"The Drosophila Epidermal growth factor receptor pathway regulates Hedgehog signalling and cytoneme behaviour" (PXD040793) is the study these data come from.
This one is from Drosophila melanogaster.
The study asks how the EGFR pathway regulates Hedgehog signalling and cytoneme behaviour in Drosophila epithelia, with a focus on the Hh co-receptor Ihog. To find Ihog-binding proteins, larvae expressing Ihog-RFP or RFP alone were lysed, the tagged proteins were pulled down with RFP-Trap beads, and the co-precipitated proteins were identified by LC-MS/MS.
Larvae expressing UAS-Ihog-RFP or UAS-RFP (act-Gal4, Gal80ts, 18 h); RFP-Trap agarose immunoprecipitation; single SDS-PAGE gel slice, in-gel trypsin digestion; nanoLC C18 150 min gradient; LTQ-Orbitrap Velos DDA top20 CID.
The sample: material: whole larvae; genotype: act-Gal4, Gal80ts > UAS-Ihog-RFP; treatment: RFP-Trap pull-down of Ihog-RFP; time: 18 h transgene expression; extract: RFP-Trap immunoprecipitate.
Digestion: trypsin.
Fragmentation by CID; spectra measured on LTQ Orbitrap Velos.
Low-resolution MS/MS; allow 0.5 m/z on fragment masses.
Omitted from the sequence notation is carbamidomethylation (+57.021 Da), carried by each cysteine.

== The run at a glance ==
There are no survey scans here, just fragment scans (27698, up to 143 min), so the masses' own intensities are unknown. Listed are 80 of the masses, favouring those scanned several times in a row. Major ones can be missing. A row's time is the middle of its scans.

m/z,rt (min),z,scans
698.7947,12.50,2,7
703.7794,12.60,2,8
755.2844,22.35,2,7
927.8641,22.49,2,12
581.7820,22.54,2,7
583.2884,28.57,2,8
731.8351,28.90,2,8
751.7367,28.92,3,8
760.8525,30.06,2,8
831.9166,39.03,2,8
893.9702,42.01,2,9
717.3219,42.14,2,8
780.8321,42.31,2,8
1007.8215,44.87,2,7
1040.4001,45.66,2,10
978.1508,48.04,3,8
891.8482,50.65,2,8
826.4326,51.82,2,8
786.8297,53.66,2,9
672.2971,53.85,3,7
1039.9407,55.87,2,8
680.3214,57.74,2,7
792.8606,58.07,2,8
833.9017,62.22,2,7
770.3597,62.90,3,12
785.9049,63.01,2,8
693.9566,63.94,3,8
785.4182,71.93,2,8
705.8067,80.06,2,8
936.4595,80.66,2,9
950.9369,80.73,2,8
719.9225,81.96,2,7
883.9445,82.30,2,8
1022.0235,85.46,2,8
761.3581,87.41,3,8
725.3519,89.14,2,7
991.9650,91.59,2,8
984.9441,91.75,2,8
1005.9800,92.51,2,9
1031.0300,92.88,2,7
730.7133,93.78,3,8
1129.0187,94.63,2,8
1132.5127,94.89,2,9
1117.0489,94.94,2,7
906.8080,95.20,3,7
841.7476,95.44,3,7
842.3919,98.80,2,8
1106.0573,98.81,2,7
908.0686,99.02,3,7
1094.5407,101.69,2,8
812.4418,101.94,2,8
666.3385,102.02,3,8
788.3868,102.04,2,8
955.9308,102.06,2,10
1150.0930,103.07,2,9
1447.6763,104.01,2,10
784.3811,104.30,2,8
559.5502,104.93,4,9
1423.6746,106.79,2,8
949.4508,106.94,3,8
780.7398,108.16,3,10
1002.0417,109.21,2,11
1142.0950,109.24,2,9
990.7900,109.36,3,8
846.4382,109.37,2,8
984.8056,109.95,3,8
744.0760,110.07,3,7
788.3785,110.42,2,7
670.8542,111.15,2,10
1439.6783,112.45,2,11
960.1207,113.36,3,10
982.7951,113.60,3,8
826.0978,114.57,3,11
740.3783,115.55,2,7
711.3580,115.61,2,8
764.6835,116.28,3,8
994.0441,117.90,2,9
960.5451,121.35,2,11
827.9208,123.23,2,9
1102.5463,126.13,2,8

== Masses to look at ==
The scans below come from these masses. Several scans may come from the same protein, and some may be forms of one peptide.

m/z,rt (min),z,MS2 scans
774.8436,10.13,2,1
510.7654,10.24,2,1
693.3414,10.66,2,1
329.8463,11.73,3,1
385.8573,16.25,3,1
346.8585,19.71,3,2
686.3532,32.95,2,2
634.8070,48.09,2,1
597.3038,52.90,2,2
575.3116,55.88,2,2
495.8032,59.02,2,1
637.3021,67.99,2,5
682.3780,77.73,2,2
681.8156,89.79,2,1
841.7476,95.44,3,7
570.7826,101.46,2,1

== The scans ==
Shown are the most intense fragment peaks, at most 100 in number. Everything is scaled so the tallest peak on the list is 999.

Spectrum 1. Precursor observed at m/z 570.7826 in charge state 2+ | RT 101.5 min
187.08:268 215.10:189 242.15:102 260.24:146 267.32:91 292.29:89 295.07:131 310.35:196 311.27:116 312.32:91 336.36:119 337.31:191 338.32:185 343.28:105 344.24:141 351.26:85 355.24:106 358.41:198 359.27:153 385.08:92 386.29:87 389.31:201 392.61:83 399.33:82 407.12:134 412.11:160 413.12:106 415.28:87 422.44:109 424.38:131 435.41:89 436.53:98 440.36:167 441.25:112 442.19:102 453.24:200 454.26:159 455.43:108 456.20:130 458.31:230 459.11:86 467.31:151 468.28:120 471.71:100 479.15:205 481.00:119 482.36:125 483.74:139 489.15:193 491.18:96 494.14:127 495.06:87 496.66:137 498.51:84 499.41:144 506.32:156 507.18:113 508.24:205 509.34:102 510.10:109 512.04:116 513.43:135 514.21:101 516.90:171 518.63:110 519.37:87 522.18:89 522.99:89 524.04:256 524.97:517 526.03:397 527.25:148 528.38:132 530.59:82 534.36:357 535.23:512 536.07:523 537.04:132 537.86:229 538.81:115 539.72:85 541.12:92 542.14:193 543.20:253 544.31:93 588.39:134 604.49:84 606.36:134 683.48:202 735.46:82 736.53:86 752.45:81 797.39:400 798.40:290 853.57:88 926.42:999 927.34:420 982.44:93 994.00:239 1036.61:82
Identified fragments:
m/z 260.24: y2
m/z 389.31: y3
m/z 536.07: y4
m/z 683.48: y5
m/z 797.39: y6
m/z 926.42: y7
m/z 215.10: b2
m/z 344.24: b3
m/z 458.31: b4
m/z 242.15: y2-H2O
m/z 187.08: a2
m/z 537.04: y4 isotope
m/z 927.34: y7 isotope
Top candidate: DVENFFEIK 0.99
From: Chitinase domain-containing protein 1 (CG8460-RA, Q95RR3)

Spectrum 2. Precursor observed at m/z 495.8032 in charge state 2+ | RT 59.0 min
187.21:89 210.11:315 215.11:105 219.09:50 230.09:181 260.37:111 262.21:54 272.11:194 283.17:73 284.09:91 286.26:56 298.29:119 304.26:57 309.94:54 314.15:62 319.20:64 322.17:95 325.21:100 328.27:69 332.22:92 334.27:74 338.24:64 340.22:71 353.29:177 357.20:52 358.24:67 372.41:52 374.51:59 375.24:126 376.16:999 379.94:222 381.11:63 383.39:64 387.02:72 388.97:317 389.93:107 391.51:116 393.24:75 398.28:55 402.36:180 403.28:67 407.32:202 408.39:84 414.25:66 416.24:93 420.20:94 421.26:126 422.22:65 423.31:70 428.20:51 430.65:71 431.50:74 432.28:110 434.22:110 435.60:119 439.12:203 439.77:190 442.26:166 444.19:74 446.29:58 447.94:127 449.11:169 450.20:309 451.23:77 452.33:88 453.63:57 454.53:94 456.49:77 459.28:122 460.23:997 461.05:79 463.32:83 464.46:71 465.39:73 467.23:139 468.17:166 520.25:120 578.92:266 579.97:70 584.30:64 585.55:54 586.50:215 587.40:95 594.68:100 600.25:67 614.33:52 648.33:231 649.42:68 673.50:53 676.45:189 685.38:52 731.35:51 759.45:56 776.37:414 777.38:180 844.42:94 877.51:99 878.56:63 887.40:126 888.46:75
Identified fragments:
m/z 407.32: y3
m/z 520.25: y4
m/z 648.33: y5
m/z 776.37: y6
m/z 388.97: y6++
m/z 877.51: y7
m/z 215.11: b2
m/z 584.30: b5
m/z 731.35: b6
m/z 844.42: b7
m/z 759.45: y6-NH3
m/z 325.21: b3-H2O
m/z 187.21: a2
m/z 649.42: y5 isotope
m/z 777.38: y6 isotope
m/z 878.56: y7 isotope
Top candidate: LTQQIFIK 0.99
From: Exocyst complex component 5 (Sec10, Q9XTM1)

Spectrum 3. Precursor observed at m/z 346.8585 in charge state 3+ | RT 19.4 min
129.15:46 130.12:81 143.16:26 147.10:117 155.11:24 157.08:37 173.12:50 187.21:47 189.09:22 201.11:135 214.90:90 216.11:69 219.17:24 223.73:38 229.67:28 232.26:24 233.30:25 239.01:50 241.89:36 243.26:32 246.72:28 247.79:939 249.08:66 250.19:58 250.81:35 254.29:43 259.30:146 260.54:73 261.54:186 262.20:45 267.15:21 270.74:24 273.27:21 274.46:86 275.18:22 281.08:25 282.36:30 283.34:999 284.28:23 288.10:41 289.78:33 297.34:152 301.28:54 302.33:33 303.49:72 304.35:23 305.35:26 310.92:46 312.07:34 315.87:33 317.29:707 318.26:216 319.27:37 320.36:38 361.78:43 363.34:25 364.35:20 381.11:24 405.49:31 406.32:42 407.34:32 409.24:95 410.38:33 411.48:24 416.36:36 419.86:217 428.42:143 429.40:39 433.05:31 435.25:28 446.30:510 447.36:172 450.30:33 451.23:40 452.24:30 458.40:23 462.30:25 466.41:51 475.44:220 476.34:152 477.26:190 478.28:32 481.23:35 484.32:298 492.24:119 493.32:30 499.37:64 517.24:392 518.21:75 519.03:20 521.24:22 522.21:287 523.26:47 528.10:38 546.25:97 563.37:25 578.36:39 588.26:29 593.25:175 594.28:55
Identified fragments:
m/z 147.10: y1
m/z 317.29: y3
m/z 446.30: y4
m/z 517.24: y5
m/z 259.30: y5++
m/z 419.86: y8++
m/z 484.32: y9++
m/z 201.11: b2
m/z 409.24: b4
m/z 522.21: b5
m/z 261.54: b5++
m/z 593.25: b6
m/z 297.34: b6++
m/z 130.12: y1-NH3
m/z 475.44: y9-H2O++
m/z 410.38: b4 isotope
m/z 447.36: y4 isotope
m/z 518.21: y5 isotope
m/z 523.26: b5 isotope
m/z 594.28: b6 isotope
Top candidate: AEHALAEGLK 0.99
From: Triosephosphate isomerase (Tpi, P29613)

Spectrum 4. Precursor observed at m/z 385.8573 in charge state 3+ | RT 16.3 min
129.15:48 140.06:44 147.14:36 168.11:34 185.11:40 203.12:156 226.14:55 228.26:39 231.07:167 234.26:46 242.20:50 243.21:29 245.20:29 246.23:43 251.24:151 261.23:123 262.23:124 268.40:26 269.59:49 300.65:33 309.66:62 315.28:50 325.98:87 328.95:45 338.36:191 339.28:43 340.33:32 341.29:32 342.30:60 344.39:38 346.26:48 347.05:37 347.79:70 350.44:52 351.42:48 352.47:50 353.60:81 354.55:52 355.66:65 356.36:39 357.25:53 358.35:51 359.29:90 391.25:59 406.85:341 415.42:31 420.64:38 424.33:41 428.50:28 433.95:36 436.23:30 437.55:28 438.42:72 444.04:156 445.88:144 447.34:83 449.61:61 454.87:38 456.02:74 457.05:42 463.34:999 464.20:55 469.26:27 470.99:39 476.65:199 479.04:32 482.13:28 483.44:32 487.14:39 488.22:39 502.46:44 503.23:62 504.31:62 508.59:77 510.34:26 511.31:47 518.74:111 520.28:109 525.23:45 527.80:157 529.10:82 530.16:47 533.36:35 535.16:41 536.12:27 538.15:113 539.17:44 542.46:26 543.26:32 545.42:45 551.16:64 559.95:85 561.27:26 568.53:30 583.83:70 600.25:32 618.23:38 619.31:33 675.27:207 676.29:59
Identified fragments:
m/z 262.23: y2
m/z 391.25: y3
m/z 538.15: y4
m/z 675.27: y5
m/z 338.36: y5++
m/z 406.85: y6++
m/z 463.34: y7++
m/z 527.80: y8++
m/z 231.07: b2
m/z 618.23: b5
m/z 518.74: y8-H2O++
m/z 203.12: a2
m/z 539.17: y4 isotope
m/z 676.29: y5 isotope
Top candidate: TELHHFESR 0.99
From: LD29322p (Dmel\CG8507, Q9VH64)

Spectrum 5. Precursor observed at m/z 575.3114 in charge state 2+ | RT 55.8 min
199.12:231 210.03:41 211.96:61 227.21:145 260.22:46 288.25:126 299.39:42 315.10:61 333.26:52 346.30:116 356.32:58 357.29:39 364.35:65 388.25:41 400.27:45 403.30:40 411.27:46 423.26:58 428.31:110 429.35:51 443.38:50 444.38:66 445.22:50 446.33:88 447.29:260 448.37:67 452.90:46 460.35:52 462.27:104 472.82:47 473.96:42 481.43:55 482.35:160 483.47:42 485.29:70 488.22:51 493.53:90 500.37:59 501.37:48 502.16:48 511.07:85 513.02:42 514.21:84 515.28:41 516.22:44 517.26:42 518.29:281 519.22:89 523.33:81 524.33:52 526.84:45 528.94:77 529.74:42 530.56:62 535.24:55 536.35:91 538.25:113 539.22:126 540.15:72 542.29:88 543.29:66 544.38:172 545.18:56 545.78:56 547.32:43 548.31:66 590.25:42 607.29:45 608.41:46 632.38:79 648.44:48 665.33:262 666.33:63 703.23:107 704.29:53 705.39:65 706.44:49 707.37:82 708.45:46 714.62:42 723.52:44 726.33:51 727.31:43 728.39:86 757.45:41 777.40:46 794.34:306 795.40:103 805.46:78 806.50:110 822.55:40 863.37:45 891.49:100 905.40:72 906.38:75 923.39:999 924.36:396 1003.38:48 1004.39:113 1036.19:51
Identified fragments:
m/z 346.30: y3
m/z 447.29: y4
m/z 518.29: y5
m/z 665.33: y6
m/z 794.34: y7
m/z 923.39: y8
m/z 462.27: y8++
m/z 227.21: b2
m/z 485.29: b4
m/z 632.38: b5
m/z 703.23: b6
m/z 777.40: y7-NH3
m/z 905.40: y8-H2O
m/z 906.38: y8-NH3
m/z 199.12: a2
m/z 448.37: y4 isotope
m/z 519.22: y5 isotope
m/z 666.33: y6 isotope
m/z 704.29: b6 isotope
m/z 795.40: y7 isotope
m/z 924.36: y8 isotope
Top candidate: LIEEFATAQK 0.99
From: Exocyst complex component 5 (Sec10, Q9XTM1)

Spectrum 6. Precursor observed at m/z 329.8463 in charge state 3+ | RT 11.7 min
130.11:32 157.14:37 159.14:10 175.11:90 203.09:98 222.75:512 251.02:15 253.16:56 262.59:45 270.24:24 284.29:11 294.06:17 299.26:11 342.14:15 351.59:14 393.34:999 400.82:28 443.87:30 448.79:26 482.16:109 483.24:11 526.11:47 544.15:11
Identified fragments:
m/z 175.11: y1
m/z 222.75: y3++
m/z 393.34: y6++
m/z 262.59: y6+++
m/z 443.87: y7++
m/z 203.09: b2
m/z 544.15: b5
m/z 157.14: y1-H2O
m/z 526.11: b5-H2O
Top candidate: TTPEDLRR 0.90
From: LD32469p (SC35, Q9V3T8)

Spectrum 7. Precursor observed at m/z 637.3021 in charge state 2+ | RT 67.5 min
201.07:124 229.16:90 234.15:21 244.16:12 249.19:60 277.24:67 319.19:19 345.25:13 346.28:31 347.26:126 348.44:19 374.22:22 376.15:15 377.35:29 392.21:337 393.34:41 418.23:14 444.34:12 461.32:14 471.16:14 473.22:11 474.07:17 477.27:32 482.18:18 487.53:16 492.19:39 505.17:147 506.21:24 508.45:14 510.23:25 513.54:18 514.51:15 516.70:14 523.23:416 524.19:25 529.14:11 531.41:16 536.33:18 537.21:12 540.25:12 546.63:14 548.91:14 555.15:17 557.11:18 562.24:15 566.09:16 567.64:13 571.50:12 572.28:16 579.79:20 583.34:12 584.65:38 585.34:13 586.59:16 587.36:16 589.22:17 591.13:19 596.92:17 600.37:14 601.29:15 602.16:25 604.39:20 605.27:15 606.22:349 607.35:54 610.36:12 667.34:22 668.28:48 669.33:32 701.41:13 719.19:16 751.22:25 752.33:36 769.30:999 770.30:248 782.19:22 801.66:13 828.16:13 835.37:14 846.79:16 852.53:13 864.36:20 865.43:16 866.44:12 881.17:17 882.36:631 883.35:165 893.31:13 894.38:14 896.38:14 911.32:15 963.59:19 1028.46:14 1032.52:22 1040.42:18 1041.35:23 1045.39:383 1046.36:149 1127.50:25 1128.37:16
Identified fragments:
m/z 234.15: y2
m/z 492.19: y4
m/z 606.22: y5
m/z 769.30: y6
m/z 882.36: y7
m/z 1045.39: y8
m/z 523.23: y8++
m/z 229.16: b2
m/z 392.21: b3
m/z 505.17: b4
m/z 668.28: b5
m/z 782.19: b6
m/z 1127.50: b9
m/z 751.22: y6-H2O
m/z 752.33: y6-NH3
m/z 864.36: y7-H2O
m/z 374.22: b3-H2O
m/z 201.07: a2
m/z 477.27: a4
m/z 393.34: b3 isotope
m/z 506.21: b4 isotope
m/z 607.35: y5 isotope
m/z 770.30: y6 isotope
m/z 883.35: y7 isotope
m/z 1046.36: y8 isotope
m/z 1128.37: b9 isotope
Top candidate: DLYLYNEESK 0.99
From: Larval serum protein 1 alpha chain (Lsp1alpha, P11995)

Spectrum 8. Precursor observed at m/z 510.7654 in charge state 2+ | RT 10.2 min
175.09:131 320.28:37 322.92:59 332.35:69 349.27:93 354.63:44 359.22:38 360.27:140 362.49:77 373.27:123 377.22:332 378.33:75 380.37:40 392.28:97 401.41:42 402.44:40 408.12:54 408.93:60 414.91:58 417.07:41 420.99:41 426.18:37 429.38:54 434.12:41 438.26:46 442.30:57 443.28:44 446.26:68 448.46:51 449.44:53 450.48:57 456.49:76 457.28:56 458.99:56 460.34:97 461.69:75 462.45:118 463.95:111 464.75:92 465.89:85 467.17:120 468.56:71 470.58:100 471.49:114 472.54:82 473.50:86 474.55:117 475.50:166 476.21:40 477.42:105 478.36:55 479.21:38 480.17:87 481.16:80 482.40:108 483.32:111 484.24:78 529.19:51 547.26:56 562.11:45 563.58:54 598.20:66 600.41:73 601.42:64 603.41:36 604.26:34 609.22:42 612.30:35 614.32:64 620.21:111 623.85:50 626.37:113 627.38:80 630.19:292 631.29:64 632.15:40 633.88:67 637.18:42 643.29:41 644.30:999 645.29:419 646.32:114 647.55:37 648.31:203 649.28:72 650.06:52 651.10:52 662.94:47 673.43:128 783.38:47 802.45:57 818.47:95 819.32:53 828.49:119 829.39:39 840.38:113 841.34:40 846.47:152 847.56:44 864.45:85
Identified fragments:
m/z 175.09: y1
m/z 373.27: y3
m/z 460.34: y4
m/z 547.26: y5
m/z 644.30: y6
m/z 377.22: b3
m/z 648.31: b6
m/z 846.47: b8
m/z 442.30: y4-H2O
m/z 626.37: y6-H2O
m/z 783.38: y7-NH3
m/z 359.22: b3-H2O
m/z 360.27: b3-NH3
m/z 828.49: b8-H2O
m/z 349.27: a3
m/z 818.47: a8
m/z 378.33: b3 isotope
m/z 645.29: y6 isotope
m/z 649.28: b6 isotope
m/z 847.56: b8 isotope
Top candidate: YGRPSSPTR 0.99
From: LD32469p (SC35, Q9V3T8)

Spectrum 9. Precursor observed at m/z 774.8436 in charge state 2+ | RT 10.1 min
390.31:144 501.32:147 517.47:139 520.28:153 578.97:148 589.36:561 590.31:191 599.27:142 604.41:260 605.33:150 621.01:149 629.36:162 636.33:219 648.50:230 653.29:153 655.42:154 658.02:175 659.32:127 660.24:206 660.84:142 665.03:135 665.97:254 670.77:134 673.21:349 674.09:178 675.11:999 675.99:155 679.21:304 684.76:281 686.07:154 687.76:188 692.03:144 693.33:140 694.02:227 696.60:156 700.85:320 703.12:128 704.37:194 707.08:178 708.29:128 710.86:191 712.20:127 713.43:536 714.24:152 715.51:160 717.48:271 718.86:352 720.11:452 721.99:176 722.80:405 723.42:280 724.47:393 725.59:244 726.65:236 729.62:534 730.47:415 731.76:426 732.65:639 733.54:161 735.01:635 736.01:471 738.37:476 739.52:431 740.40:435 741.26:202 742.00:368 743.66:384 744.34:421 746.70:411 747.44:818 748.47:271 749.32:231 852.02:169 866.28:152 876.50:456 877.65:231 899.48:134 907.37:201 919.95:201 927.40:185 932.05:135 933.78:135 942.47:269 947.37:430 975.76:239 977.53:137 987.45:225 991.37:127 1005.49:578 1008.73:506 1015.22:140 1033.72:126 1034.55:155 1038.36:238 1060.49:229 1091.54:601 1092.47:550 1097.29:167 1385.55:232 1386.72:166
Identified fragments:
m/z 390.31: y3
m/z 589.36: y5
m/z 747.44: y7
m/z 876.50: y8
m/z 947.37: y9
m/z 1034.55: y10
m/z 1091.54: y11
m/z 675.11: y13++
m/z 673.21: b7
m/z 501.32: y4-NH3
m/z 655.42: b7-H2O
m/z 942.47: b10-H2O
m/z 590.31: y5 isotope
m/z 674.09: b7 isotope
m/z 748.47: y7 isotope
m/z 877.65: y8 isotope
Top candidate: AEQEGSAESAAQQDK 0.99
From: Cytochrome P450 9c1 (Cyp9c1, Q9W130)

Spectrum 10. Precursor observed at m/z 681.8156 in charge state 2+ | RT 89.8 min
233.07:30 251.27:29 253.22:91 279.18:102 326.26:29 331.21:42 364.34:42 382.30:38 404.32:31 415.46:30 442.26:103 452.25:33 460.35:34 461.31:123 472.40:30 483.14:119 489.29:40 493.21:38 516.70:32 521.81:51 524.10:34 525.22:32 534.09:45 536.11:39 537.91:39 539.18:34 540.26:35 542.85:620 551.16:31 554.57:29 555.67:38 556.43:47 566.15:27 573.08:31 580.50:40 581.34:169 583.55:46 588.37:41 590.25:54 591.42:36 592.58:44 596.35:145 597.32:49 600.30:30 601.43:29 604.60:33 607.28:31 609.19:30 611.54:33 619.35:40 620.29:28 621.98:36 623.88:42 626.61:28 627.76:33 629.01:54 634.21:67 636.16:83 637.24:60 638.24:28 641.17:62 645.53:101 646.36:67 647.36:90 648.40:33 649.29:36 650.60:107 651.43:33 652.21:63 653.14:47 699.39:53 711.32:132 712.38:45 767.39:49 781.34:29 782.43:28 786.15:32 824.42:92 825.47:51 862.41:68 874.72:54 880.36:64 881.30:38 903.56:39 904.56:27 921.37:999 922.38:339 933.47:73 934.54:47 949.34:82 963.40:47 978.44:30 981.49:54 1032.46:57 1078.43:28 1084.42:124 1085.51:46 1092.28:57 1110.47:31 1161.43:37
Identified fragments:
m/z 253.22: y2
m/z 382.30: y3
m/z 483.14: y4
m/z 596.35: y5
m/z 711.32: y6
m/z 824.42: y7
m/z 921.37: y8
m/z 461.31: y8++
m/z 1084.42: y9
m/z 542.85: y9++
m/z 279.18: b2
m/z 442.26: b3
m/z 539.18: b4
m/z 652.21: b5
m/z 767.39: b6
m/z 880.36: b7
m/z 981.49: b8
m/z 1110.47: b9
m/z 634.21: b5-H2O
m/z 862.41: b7-H2O
m/z 963.40: b8-H2O
m/z 597.32: y5 isotope
m/z 712.38: y6 isotope
m/z 825.47: y7 isotope
m/z 881.30: b7 isotope
m/z 922.38: y8 isotope
m/z 1085.51: y9 isotope
Top candidate: YDYPLDLTEPH 0.99
From: Larval serum protein 1 alpha chain (Lsp1alpha, P11995)

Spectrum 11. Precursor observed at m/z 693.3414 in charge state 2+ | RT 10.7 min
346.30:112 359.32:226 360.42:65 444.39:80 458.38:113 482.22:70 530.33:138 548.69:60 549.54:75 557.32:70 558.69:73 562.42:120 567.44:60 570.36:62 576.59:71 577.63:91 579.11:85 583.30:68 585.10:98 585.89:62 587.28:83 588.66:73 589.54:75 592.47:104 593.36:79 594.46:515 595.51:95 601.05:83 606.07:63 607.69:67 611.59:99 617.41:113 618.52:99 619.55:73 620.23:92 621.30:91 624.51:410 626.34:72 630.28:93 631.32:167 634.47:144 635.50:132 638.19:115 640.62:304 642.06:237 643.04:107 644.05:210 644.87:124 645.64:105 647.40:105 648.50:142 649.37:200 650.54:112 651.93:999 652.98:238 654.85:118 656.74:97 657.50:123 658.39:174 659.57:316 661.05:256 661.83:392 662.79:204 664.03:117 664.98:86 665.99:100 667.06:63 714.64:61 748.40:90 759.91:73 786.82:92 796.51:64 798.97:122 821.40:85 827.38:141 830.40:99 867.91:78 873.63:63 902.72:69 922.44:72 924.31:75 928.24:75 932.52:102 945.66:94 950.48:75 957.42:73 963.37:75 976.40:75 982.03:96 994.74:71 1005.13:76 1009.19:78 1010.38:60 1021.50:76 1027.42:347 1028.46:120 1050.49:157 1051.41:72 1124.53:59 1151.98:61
Identified fragments:
m/z 359.32: y3
m/z 458.38: y4
m/z 587.28: y5
m/z 821.40: y7
m/z 922.44: y8
m/z 1050.49: y9
m/z 594.46: y10++
m/z 644.05: y11++
m/z 1027.42: b9
m/z 1124.53: b10
m/z 360.42: y3 isotope
m/z 1028.46: b9 isotope
m/z 1051.41: y9 isotope
Top candidate: VVHQTM(ox)SEVPDK 0.99
From: Sorbitol dehydrogenase (Sord2, O96299)

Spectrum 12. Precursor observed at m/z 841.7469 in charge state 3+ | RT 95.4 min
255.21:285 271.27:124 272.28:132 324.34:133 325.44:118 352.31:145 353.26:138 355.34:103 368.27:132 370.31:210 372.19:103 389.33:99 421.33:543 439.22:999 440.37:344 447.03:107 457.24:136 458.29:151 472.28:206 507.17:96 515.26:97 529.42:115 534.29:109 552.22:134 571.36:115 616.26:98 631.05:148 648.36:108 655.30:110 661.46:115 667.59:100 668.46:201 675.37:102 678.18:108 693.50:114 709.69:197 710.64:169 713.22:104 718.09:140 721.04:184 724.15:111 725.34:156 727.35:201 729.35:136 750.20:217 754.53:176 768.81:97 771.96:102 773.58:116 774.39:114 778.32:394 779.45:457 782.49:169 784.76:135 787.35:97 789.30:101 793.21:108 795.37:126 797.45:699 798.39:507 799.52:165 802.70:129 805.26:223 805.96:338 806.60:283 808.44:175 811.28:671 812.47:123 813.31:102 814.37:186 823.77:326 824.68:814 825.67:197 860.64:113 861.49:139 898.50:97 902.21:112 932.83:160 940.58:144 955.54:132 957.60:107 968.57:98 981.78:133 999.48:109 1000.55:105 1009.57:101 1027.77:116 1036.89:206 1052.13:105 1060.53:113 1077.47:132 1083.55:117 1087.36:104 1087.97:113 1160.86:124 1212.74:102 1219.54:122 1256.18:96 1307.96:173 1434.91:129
Identified fragments: no assignments
Top candidate: no reliable match

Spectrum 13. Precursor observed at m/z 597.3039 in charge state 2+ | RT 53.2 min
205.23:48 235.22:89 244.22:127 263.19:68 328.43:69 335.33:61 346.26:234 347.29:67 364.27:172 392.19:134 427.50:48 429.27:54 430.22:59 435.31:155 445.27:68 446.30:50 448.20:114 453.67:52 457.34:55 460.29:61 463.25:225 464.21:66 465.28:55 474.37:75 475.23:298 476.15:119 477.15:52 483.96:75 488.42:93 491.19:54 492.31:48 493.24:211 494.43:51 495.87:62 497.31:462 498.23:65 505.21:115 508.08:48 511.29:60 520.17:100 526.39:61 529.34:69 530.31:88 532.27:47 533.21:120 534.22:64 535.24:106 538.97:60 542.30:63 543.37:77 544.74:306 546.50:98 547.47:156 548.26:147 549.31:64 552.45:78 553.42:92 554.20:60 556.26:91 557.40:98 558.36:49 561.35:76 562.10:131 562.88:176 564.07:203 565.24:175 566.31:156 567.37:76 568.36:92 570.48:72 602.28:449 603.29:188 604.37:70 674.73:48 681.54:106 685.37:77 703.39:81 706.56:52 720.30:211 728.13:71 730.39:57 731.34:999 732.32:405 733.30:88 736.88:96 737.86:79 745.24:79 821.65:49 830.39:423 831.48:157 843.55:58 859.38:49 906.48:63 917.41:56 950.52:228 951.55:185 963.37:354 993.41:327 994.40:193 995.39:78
Identified fragments:
m/z 448.20: y3
m/z 505.21: y4
m/z 602.28: y5
m/z 731.34: y6
m/z 830.39: y7
m/z 993.41: y8
m/z 497.31: y8++
m/z 364.27: b3
m/z 463.25: b4
m/z 859.38: b8
m/z 430.22: y3-H2O
m/z 445.27: b4-H2O
m/z 435.31: a4
m/z 464.21: b4 isotope
m/z 603.29: y5 isotope
m/z 732.32: y6 isotope
m/z 831.48: y7 isotope
m/z 994.40: y8 isotope
Top candidate: VTYVEPGLCR 0.99
From: CLIP domain-containing serine protease (CG11313, Q4V3X9)

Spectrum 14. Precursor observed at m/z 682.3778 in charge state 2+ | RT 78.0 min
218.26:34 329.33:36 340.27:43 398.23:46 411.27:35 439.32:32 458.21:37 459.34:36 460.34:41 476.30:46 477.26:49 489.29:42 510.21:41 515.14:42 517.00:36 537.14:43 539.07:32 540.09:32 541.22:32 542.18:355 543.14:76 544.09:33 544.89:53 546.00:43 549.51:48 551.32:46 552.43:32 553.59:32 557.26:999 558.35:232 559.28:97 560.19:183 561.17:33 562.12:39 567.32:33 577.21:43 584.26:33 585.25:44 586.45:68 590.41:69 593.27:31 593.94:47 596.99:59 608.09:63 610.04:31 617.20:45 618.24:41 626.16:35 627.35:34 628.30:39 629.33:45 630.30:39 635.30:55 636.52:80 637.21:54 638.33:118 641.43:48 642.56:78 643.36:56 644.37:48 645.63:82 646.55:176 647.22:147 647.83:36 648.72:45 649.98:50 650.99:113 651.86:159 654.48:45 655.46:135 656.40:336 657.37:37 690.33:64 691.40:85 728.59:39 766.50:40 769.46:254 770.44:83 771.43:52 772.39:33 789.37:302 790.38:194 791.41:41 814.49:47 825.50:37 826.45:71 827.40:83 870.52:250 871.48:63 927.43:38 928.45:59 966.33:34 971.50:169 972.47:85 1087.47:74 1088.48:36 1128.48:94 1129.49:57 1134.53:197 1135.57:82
Identified fragments:
m/z 460.34: y4
m/z 557.26: y5
m/z 656.40: y6
m/z 769.46: y7
m/z 870.52: y8
m/z 971.50: y9
m/z 1134.53: y10
m/z 638.33: y6-H2O
m/z 577.21: b5-H2O
m/z 690.33: b6-H2O
m/z 789.37: b7-H2O
m/z 1128.48: b10-H2O
m/z 567.32: a5
m/z 558.35: y5 isotope
m/z 657.37: y6 isotope
m/z 770.44: y7 isotope
m/z 871.48: y8 isotope
m/z 972.47: y9 isotope
m/z 1135.57: y10 isotope
Top candidate: QTYTTLVPIEAK 0.99
From: RE56164p (Npc2g, Q8IGP0)

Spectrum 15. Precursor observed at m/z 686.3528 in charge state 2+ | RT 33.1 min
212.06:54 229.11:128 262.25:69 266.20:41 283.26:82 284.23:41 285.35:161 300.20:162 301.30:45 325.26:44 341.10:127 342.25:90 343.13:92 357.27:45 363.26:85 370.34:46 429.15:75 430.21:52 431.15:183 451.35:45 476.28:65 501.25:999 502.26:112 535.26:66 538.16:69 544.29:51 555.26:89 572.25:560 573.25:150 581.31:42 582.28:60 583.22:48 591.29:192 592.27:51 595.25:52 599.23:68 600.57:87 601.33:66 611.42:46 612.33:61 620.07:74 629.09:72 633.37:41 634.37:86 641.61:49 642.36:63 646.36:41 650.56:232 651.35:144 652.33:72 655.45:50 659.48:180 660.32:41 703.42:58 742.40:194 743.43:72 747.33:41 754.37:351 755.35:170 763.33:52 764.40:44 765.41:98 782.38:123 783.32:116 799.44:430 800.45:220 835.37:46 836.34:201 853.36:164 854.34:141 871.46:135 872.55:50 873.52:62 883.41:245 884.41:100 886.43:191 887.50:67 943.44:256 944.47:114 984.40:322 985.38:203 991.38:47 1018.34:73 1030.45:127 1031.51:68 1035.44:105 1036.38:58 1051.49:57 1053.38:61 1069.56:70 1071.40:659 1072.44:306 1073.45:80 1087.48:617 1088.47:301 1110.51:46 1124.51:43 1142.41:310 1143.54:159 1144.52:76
Identified fragments:
m/z 262.25: y2
m/z 501.25: y5
m/z 572.25: y6
m/z 742.40: y8
m/z 799.44: y9
m/z 886.43: y10
m/z 943.44: y11
m/z 1030.45: y12
m/z 1087.48: y13
m/z 544.29: y13++
m/z 429.15: b5
m/z 573.25: b7
m/z 871.46: b11
m/z 1110.51: b14
m/z 1069.56: y13-H2O
m/z 325.26: b4-NH3
m/z 612.33: b8-H2O
m/z 853.36: b11-H2O
m/z 555.26: b7-H2O or y6-NH3
m/z 782.38: b10-H2O or y9-NH3
m/z 502.26: y5 isotope
m/z 743.43: y8 isotope
m/z 872.55: b11 isotope
m/z 887.50: y10 isotope
m/z 944.47: y11 isotope
m/z 1031.51: y12 isotope
m/z 1088.47: y13 isotope
Top candidate: NGIGSGSGGLAPAASR 0.99
From: LD32469p (SC35, Q9V3T8)

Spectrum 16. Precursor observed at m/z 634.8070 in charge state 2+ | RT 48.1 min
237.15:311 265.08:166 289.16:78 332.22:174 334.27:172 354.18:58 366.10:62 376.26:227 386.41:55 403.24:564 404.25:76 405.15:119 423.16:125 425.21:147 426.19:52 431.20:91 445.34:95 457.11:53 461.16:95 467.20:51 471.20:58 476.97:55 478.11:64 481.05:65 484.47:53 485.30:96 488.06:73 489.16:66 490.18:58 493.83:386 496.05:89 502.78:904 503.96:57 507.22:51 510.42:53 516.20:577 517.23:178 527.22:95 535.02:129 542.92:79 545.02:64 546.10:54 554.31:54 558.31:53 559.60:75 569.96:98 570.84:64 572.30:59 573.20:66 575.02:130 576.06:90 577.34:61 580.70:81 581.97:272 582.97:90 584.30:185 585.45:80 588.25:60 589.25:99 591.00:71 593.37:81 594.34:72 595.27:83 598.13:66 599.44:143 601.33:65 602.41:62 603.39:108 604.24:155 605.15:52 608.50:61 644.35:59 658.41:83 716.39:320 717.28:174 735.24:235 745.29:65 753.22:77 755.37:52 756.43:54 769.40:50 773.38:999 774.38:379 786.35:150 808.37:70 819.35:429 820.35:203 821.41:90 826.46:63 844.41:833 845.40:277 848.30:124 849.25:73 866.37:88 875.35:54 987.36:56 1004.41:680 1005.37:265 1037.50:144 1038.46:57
Identified fragments:
m/z 289.16: y2
m/z 403.24: y3
m/z 516.20: y4
m/z 716.39: y6
m/z 773.38: y7
m/z 844.41: y8
m/z 1004.41: y9
m/z 502.78: y9++
m/z 584.30: y10++
m/z 265.08: b2
m/z 425.21: b3
m/z 496.05: b4
m/z 753.22: b7
m/z 866.37: b8
m/z 755.37: y7-H2O
m/z 756.43: y7-NH3
m/z 826.46: y8-H2O
m/z 478.11: b4-H2O
m/z 735.24: b7-H2O
m/z 848.30: b8-H2O
m/z 237.15: a2
m/z 404.25: y3 isotope
m/z 426.19: b3 isotope
m/z 517.23: y4 isotope
m/z 717.28: y6 isotope
m/z 774.38: y7 isotope
m/z 845.40: y8 isotope
m/z 849.25: b8-H2O isotope
m/z 1005.37: y9 isotope
Top candidate: TYCAGSLINNR 0.99
From: CLIP domain-containing serine protease (CG11313, Q4V3X9)

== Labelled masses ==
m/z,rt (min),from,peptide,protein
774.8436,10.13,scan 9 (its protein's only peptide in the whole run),AEQEGSAESAAQQDK,Cyp9c1 (rests on one peptide)
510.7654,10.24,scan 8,YGRPSSPTR,SC35
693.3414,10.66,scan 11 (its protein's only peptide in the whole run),VVHQTM(ox)SEVPDK,Sord2 (rests on one peptide)
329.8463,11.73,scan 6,TTPEDLRR,SC35
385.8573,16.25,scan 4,TELHHFESR,LD29322p (Q9VH64)
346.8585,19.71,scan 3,AEHALAEGLK,Tpi
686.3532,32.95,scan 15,NGIGSGSGGLAPAASR,SC35
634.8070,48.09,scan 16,TYCAGSLINNR,CLIP domain-containing serine protease (Q4V3X9)
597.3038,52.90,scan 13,VTYVEPGLCR,CLIP domain-containing serine protease (Q4V3X9)
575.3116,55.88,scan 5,LIEEFATAQK,Sec10
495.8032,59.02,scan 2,LTQQIFIK,Sec10
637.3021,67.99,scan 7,DLYLYNEESK,Lsp1alpha
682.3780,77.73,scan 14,QTYTTLVPIEAK,Npc2g
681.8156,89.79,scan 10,YDYPLDLTEPH,Lsp1alpha
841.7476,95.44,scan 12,unknown,-
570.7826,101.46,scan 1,DVENFFEIK,Chitinase domain-containing protein 1 (Q95RR3)

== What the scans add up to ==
- Scans 2 and 5: 2 peptides of Exocyst complex component 5 (Sec10, Q9XTM1). These scans cover residues 198-207 and 336-343 of its 710 residues.
- Scans 6, 8 and 15: 3 peptides of LD32469p (SC35, Q9V3T8). These scans cover residues 34-41, 101-109 and 175-190 of its 195 residues.
- Scans 7 and 10: 2 peptides of Larval serum protein 1 alpha chain (Lsp1alpha, P11995). These scans cover residues 304-313 and 686-696 of its 816 residues.
- Scans 13 and 16: 2 peptides of CLIP domain-containing serine protease (CG11313, Q4V3X9). These scans cover residues 151-161 and 286-295 of its 373 residues.